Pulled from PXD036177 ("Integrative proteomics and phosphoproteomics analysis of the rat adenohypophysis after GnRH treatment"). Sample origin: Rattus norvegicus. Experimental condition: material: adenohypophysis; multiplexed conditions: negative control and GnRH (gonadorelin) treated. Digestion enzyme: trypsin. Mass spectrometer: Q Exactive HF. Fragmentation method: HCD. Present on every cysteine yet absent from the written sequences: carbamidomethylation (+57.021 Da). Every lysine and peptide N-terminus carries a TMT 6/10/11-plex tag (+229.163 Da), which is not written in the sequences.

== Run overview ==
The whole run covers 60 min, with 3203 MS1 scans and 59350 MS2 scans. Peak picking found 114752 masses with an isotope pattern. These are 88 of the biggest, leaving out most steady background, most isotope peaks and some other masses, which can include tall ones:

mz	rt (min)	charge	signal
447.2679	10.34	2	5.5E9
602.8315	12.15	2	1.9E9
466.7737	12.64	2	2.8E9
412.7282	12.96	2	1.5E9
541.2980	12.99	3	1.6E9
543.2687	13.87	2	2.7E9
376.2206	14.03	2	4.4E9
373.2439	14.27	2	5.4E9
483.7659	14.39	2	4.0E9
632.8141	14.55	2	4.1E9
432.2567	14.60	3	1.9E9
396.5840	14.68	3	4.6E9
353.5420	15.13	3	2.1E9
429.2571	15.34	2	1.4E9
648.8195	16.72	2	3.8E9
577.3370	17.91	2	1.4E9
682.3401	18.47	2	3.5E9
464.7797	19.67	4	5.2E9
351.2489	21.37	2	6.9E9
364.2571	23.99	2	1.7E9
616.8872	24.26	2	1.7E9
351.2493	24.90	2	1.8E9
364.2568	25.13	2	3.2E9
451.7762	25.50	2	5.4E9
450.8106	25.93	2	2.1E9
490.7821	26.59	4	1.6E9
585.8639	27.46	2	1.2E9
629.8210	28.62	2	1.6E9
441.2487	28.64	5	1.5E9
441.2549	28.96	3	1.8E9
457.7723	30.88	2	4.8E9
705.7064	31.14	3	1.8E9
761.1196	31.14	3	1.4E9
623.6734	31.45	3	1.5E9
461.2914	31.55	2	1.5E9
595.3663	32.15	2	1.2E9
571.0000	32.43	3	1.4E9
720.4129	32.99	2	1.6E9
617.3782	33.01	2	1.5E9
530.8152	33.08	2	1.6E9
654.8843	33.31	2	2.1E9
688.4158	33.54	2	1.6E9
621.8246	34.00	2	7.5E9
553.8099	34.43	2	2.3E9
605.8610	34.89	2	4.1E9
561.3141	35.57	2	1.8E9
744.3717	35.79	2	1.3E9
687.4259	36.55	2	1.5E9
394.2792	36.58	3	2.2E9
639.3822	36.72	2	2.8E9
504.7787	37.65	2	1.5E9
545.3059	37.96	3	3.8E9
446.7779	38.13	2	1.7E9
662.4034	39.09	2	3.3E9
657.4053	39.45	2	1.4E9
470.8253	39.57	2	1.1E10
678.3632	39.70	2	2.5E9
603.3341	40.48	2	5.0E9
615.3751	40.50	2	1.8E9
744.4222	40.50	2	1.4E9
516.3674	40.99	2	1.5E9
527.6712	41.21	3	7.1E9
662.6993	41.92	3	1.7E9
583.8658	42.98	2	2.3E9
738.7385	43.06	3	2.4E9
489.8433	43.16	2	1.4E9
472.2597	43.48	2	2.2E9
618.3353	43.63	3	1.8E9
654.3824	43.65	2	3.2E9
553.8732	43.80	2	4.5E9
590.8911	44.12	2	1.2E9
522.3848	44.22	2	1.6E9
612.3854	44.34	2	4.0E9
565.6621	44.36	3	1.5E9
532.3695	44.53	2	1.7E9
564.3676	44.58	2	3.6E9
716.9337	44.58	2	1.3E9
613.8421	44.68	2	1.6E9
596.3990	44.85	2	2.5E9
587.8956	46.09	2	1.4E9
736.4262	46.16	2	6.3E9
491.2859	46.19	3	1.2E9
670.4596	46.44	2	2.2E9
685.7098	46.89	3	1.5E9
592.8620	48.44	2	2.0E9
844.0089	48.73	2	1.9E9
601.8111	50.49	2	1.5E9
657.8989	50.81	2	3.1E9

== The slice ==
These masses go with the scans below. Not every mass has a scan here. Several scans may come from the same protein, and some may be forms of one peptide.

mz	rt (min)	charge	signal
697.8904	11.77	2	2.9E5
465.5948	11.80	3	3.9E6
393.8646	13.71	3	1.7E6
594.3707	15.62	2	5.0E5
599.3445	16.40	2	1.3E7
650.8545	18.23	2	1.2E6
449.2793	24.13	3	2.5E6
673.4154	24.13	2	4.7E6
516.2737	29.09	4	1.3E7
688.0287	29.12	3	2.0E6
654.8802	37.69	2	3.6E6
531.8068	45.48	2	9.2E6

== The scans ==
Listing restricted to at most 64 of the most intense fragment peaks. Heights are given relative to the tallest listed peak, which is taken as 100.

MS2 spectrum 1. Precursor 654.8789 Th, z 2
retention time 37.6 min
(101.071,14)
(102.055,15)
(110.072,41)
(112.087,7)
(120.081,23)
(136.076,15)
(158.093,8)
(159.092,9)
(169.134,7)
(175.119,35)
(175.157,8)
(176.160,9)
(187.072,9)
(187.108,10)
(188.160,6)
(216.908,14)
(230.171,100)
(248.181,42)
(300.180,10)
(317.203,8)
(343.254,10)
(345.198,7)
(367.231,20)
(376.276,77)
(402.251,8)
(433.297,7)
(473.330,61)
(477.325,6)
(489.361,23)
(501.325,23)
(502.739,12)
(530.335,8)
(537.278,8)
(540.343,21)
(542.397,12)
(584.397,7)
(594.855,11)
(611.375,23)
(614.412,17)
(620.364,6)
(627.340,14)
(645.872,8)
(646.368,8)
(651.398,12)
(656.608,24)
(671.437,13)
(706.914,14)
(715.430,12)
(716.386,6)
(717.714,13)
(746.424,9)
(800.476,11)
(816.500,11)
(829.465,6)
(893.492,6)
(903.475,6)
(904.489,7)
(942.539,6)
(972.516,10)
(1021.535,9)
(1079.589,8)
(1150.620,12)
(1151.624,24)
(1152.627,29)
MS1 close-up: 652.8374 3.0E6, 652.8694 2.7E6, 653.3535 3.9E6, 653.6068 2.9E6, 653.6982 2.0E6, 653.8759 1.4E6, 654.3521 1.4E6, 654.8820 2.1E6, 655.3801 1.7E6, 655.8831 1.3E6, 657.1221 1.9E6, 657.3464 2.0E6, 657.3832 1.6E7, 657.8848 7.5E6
Fragment assignments: 101.07: immonium Q; 112.09: immonium R-NH3; 120.08: immonium F; 158.09: y1-NH3+; 175.12: y1+; 230.17: whole tag; 317.20: b1+; 645.87: precursor-H2O++; 646.37: precursor-NH3++; 746.42: b5+; 893.49: b6+
Candidate peptides:
* SLQSTFQLR (probable)
Protein: Sarcolemmal membrane-associated protein (Slmap, P0C219)

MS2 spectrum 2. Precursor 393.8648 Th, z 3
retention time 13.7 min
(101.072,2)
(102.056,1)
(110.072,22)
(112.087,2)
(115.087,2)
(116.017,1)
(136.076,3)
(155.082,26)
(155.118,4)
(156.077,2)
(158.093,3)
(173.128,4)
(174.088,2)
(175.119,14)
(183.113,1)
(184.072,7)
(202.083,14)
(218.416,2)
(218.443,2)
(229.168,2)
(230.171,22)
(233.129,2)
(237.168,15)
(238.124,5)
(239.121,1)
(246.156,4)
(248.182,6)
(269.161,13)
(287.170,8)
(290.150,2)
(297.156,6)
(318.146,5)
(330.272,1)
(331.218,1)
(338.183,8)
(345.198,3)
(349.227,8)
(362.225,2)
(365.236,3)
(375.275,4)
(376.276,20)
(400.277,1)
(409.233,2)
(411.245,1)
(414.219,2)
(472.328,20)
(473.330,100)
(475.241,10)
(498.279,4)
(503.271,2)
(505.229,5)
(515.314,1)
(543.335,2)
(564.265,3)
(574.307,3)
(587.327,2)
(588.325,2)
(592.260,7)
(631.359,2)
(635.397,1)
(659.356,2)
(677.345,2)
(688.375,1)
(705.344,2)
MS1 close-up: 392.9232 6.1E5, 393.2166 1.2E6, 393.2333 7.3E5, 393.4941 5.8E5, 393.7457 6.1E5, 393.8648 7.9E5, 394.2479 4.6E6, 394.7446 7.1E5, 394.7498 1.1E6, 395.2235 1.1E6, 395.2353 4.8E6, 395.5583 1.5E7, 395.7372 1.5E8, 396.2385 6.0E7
Fragment assignments: 110.07: immonium H; 112.09: immonium R-NH3; 136.08: immonium Y; 158.09: y1-NH3+; 175.12: y1+; 230.17: whole tag; 238.12: y3++; 338.18: y2+; 345.20: b1+; 475.24: y3+; 505.23: b2+; 564.27: a3+; 588.33: y4+; 592.26: b3+; 677.35: a4+; 705.34: b4+
Candidate peptides:
* DCSLHYR (confident)
Protein: Plexin-A1 (Plxna1, A0A8I6AGW9)

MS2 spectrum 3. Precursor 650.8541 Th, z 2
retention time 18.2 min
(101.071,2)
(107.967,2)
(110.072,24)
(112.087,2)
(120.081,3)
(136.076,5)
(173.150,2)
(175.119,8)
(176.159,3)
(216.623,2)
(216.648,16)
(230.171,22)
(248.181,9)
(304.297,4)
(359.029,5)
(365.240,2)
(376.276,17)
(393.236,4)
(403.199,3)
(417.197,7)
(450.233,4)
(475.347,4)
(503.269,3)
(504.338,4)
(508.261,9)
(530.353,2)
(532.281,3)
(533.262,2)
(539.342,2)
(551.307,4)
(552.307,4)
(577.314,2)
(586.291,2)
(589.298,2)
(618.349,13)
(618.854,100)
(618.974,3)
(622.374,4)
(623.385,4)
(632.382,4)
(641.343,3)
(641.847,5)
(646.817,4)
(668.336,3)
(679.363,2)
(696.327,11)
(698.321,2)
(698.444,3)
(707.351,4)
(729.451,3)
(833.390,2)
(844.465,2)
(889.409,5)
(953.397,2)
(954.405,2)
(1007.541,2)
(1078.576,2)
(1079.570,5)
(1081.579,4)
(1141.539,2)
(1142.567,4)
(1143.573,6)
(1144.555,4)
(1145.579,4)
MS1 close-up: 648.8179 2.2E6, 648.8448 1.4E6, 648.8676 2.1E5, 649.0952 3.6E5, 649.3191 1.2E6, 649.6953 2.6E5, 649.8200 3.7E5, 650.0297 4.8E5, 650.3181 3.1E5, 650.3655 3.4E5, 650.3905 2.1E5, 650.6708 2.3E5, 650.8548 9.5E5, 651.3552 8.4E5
Fragment assignments: 101.07: immonium Q; 136.08: immonium Y; 230.17: whole tag; 365.24: a1+; 376.28: y1+; 393.24: b1+; 508.26: b2+; 530.35: y3-CH4SO+; 551.31: a3+; 577.31: y3-NH3+; 618.85: precursor-CH4SO++; 641.85: precursor-H2O++; 679.36: a4+; 707.35: b4+; 729.45: y5-CH4SO+
Candidate peptides:
* YDAQAM(ox)K (probable)
Protein: Lipid scramblase CLPTM1L (Clptm1l, A6JUX5)

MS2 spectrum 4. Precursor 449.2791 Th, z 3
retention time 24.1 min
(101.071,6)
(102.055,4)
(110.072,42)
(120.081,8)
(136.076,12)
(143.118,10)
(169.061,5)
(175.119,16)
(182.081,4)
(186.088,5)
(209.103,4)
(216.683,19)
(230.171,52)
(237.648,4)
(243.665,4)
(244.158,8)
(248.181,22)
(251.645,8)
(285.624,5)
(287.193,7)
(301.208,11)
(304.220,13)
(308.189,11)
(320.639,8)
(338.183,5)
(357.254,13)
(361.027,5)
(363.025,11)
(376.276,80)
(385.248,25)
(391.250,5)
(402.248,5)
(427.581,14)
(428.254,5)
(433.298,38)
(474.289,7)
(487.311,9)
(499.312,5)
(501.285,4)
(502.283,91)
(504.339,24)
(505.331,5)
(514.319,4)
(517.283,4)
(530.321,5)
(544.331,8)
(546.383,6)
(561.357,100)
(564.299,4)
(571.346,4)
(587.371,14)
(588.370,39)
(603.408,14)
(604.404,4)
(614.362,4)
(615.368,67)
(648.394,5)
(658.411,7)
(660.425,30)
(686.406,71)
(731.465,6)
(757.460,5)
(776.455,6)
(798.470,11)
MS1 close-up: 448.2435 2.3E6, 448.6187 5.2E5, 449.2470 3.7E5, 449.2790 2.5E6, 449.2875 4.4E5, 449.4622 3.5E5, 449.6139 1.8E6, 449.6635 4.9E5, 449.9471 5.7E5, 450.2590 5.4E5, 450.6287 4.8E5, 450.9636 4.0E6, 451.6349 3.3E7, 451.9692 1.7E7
Fragment assignments: 101.07: immonium Q; 186.09: internal GQ; 230.17: whole tag; 244.16: y2-NH3++; 287.19: b1+; 376.28: y1+; 474.29: a3+; 487.31: y2-NH3+; 502.28: b3+; 504.34: y2+; 530.32: y8++; 544.33: y3-NH3+; 561.36: y3+; 587.37: a4+; 615.37: b4+; 658.41: a5+; 660.43: y4+; 686.41: b5+; 731.47: y5+
Candidate peptides:
* GSQLAVGQK (confident)
Protein: Antigen peptide transporter 2 (Tap2, P36372)

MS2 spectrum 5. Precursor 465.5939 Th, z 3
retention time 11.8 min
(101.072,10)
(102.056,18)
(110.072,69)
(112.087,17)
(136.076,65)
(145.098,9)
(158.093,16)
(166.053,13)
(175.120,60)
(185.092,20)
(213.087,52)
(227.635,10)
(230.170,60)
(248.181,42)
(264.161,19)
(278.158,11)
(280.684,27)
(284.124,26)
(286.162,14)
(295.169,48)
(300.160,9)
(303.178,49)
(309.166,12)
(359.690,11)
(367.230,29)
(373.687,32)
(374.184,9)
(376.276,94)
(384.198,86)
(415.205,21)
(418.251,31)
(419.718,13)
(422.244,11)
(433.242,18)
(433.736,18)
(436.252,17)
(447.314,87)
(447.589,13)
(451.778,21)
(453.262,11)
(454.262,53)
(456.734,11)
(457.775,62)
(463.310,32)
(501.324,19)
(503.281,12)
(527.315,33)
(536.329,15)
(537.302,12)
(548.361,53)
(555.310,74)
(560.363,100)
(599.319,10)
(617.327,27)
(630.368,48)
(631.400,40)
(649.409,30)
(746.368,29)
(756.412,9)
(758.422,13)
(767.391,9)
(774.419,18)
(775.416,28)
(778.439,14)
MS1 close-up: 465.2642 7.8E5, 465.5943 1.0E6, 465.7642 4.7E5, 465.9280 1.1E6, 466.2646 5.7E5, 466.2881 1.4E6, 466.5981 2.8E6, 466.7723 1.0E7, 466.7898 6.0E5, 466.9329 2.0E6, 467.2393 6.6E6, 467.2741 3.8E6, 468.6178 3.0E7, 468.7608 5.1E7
Fragment assignments: 102.06: immonium E; 110.07: immonium H; 136.08: immonium Y; 227.64: b2++; 230.17: whole tag; 300.16: b3-H2O++; 309.17: b3++; 367.23: b1+; 373.69: b4++; 376.28: y1+; 415.21: b5-H2O++; 436.25: b2-H2O+; 447.31: y2+; 454.26: b2+; 548.36: y3+; 599.32: b3-H2O+; 617.33: b3+; 631.40: y4-H2O+; 649.41: y4+; 746.37: b4+
Candidate peptides:
* HSYETTAK (confident)
Protein: Sarcolemmal membrane-associated protein (Slmap, P0C219)

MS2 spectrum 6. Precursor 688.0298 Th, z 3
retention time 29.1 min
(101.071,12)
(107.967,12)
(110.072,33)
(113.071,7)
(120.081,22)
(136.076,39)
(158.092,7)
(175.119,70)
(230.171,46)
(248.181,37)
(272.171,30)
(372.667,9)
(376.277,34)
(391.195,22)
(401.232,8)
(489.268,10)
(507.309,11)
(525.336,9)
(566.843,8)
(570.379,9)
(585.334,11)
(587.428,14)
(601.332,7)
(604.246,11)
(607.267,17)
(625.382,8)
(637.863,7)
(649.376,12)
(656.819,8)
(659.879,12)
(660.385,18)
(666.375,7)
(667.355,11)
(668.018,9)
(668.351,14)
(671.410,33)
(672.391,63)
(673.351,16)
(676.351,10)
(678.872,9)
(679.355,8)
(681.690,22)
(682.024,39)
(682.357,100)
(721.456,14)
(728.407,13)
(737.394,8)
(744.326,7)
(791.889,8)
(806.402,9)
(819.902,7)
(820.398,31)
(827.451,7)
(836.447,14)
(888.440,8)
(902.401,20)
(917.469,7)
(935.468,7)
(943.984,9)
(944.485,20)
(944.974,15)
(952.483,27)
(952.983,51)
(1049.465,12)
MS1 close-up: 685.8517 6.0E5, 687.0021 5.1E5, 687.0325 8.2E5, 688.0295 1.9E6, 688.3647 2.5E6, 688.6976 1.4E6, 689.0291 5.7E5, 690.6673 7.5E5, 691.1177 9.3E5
Fragment assignments: 101.07: immonium Q; 110.07: immonium H; 120.08: immonium F; 158.09: y1-NH3+; 175.12: y1+; 230.17: whole tag; 372.67: y6++; 391.20: y3+; 507.31: b7++; 525.34: b3-NH3+; 607.27: y5+; 659.88: b10++; 660.39: b10++ isotope; 682.02: precursor-H2O+++; 682.36: precursor-NH3+++; 721.46: b5-NH3+; 728.41: b11++; 744.33: y6+; 836.45: b13++; 888.44: y15++; 902.40: y8+; 935.47: b15-H2O++; 944.49: b15++; 1049.47: y9+
Candidate peptides:
* GVRPVFQFGTHSESER (probable)
Protein: Lipid scramblase CLPTM1L (Clptm1l, A6JUX5)

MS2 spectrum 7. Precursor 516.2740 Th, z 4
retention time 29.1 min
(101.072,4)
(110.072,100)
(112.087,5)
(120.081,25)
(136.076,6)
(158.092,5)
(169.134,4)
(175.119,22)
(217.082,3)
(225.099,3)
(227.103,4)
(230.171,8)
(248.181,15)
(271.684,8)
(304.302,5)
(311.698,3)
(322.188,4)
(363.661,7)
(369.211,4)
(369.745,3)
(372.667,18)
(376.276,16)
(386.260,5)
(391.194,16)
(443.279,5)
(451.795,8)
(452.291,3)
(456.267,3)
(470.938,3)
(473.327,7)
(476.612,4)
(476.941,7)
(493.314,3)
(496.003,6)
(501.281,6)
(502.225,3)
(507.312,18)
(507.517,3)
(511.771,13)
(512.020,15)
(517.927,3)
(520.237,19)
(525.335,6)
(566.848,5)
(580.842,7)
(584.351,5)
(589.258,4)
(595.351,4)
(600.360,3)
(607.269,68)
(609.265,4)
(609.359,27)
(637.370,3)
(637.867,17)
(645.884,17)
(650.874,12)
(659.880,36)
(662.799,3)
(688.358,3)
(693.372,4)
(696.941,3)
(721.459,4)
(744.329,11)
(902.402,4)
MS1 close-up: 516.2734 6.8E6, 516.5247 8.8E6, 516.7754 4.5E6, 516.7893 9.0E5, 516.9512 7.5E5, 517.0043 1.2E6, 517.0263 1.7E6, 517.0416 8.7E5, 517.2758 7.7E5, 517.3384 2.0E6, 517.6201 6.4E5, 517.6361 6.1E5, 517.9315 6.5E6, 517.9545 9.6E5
Same neutral mass as scan 6, at another charge and at about the same time. Recurring here: scan 6's b7++, b10++, y1+, y3+, y5+, y6+, y6++ and y8+.
Fragment assignments: 101.07: immonium Q; 110.07: immonium H; 112.09: immonium R-NH3; 120.08: immonium F; 158.09: y1-NH3+; 175.12: y1+; 217.08: internal SE; 225.10: internal HS; 230.17: whole tag; 271.68: b3++; 311.70: b4-NH3++; 363.66: y6-H2O++; 369.75: b5++; 372.67: y6++; 386.26: b2+; 391.19: y3+; 443.28: b6++; 502.23: y4-H2O+; 507.31: b7++; 511.77: precursor-H2O++++; 512.02: precursor-NH3++++; 520.24: y4+; 525.34: b3-NH3+; 580.84: b8++; 607.27: y5+; 609.36: b9++; 650.87: b10-H2O++; 659.88: b10++; 662.80: y11++; 721.46: b5-NH3+; 744.33: y6+; 902.40: y8+
Candidate peptides:
* GVRPVFQFGTHSESER (confident)
Protein: Lipid scramblase CLPTM1L (Clptm1l, A6JUX5)

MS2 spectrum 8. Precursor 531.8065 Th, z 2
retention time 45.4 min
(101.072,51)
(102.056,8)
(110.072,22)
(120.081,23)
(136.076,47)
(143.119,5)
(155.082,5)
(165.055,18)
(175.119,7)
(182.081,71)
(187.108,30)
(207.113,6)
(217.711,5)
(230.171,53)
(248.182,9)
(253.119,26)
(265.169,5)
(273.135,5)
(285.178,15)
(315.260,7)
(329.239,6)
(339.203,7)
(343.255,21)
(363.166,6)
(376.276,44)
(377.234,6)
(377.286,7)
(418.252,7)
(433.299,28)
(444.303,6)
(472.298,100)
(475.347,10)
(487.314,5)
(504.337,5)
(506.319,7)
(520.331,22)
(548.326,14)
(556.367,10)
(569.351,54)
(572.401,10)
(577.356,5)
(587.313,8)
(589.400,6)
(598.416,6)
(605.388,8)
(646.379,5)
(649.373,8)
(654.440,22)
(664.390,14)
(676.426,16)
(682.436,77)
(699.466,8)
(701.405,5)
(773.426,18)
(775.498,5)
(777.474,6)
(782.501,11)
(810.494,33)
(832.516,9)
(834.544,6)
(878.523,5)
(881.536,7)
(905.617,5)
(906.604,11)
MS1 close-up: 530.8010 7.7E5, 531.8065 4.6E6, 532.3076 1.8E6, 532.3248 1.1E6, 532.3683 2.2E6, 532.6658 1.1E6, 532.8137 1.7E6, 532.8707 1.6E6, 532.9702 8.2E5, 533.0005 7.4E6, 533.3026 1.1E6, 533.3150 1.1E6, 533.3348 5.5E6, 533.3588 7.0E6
Fragment assignments: 101.07: immonium Q; 102.06: immonium E; 136.08: immonium Y; 182.08: y1+; 230.17: whole tag; 253.12: y2+; 315.26: a1+; 339.20: internal PLQ; 343.26: b1+; 363.17: y3-H2O+; 444.30: a2+; 472.30: b2+; 569.35: b3+; 654.44: a4+; 682.44: b4+; 782.50: a5+; 810.49: b5+; 881.54: b6+
Candidate peptides:
* LEPLQAY (confident)
Protein: GDP-fucose protein O-fucosyltransferase 1 (Pofut1, Q6EV70)

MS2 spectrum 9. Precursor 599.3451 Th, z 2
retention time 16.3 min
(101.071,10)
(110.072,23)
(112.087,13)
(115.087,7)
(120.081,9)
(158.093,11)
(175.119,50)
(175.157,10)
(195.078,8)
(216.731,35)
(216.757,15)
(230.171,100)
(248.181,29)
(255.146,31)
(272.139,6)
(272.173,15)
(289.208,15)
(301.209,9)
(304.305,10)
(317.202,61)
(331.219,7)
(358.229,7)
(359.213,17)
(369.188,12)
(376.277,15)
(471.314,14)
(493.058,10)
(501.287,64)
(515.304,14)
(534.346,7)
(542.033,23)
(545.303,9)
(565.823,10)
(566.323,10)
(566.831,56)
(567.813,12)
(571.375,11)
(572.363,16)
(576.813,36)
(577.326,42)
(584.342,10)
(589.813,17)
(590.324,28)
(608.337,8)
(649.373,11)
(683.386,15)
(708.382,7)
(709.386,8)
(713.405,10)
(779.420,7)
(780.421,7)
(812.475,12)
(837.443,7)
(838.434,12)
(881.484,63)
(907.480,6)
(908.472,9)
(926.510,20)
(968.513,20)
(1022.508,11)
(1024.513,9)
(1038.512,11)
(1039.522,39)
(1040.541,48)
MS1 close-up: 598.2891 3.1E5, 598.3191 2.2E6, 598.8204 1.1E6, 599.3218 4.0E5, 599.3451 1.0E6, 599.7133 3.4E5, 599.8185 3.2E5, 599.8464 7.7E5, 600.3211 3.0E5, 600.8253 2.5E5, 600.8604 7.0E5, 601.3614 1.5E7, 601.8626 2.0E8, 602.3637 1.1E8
Fragment assignments: 112.09: immonium R-NH3; 158.09: y1-NH3+; 175.12: y1+; 230.17: whole tag; 255.15: y2-NH3+; 272.17: y2+; 289.21: a1+; 317.20: b1+; 369.19: y3-NH3+; 515.30: b3+; 683.39: y6+; 713.41: b5+; 812.48: b6+; 881.48: y8+; 926.51: b7+
Candidate peptides:
* SPTPTVNPR (confident)
Protein: BBX high mobility group box domain containing (Bbx, A0A8I5ZRG6)

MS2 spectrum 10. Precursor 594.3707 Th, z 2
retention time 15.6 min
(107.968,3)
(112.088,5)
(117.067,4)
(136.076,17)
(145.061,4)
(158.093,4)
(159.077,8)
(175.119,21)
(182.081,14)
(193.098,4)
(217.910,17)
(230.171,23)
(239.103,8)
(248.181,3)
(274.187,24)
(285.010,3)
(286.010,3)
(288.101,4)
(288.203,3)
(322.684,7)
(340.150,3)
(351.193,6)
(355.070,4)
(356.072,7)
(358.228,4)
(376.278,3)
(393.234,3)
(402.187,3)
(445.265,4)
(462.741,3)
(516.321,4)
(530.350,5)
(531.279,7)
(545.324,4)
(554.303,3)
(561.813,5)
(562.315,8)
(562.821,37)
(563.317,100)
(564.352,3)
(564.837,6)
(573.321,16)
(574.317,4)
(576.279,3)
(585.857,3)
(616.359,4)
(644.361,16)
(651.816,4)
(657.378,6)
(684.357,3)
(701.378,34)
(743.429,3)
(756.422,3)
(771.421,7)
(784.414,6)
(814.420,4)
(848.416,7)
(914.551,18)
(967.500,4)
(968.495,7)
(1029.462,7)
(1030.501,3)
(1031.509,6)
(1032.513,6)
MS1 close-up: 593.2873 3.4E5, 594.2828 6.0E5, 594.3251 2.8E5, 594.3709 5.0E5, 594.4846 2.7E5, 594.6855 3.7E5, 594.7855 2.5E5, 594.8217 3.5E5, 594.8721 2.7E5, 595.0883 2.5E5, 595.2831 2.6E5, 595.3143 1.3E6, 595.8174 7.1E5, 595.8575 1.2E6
Fragment assignments: none
Candidate peptides: no reliable match

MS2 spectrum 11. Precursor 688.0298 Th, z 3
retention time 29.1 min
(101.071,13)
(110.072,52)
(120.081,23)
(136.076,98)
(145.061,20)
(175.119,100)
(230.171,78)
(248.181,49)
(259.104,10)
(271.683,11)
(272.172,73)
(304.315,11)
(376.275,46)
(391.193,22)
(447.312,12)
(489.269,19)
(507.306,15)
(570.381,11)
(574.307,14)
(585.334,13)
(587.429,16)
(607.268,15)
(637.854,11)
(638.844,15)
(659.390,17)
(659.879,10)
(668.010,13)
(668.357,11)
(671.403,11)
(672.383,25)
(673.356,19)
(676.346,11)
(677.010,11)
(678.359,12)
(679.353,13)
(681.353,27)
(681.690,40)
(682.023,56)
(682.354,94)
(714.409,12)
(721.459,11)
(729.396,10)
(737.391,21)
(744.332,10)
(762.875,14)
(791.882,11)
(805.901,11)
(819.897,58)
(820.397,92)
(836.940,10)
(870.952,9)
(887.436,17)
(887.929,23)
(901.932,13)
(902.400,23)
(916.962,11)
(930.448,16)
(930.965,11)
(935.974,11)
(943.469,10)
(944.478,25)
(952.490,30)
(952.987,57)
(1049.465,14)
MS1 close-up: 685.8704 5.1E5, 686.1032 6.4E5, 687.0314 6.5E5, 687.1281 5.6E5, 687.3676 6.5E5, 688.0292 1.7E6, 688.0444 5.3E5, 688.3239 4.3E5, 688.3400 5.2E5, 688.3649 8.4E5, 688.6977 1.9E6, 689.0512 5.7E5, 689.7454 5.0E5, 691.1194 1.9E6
The same precursor as scan 6 and at about the same time. The peaks in common include scan 6's b10++, b15++, y1+, y3+, y5+, y6+, y8+ and y9+.
Fragment assignments: 101.07: immonium Q; 110.07: immonium H; 120.08: immonium F; 175.12: y1+; 230.17: whole tag; 271.68: b3++; 391.19: y3+; 507.31: b7++; 607.27: y5+; 659.88: b10++; 676.35: internal PVFQFG; 682.02: precursor-H2O+++; 682.35: precursor-NH3+++; 721.46: b5-NH3+; 744.33: y6+; 870.95: b14-H2O++; 902.40: y8+; 935.97: b15-NH3++; 944.48: b15++; 1049.47: y9+
Candidate peptides:
* GVRPVFQFGTHSESER (probable)
Protein: Lipid scramblase CLPTM1L (Clptm1l, A6JUX5)

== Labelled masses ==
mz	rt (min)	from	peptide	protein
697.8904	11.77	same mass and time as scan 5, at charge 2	HSYETTAK	Slmap
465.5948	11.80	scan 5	HSYETTAK	Slmap
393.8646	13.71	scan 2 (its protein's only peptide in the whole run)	DCSLHYR	Plxna1 (rests on one peptide)
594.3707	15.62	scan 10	not assigned	-
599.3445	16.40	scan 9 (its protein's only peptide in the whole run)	SPTPTVNPR	Bbx (rests on one peptide)
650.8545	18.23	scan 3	YDAQAM(ox)K	Clptm1l
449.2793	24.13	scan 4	GSQLAVGQK	Tap2
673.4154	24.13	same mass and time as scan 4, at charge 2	GSQLAVGQK	Tap2
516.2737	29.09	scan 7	GVRPVFQFGTHSESER	Clptm1l
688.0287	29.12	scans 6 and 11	GVRPVFQFGTHSESER	Clptm1l
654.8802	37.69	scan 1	SLQSTFQLR	Slmap
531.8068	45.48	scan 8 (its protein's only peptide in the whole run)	LEPLQAY	Pofut1 (rests on one peptide)

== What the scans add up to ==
- Scans 1 and 5: 2 peptides of Sarcolemmal membrane-associated protein (Slmap, P0C219). These scans cover residues 250-257 and 660-668 of its 858 residues.
- Scans 3, 6, 7 and 11: 2 peptides of Lipid scramblase CLPTM1L (Clptm1l, A6JUX5). These scans cover residues 377-392 and 397-403 of its 539 residues.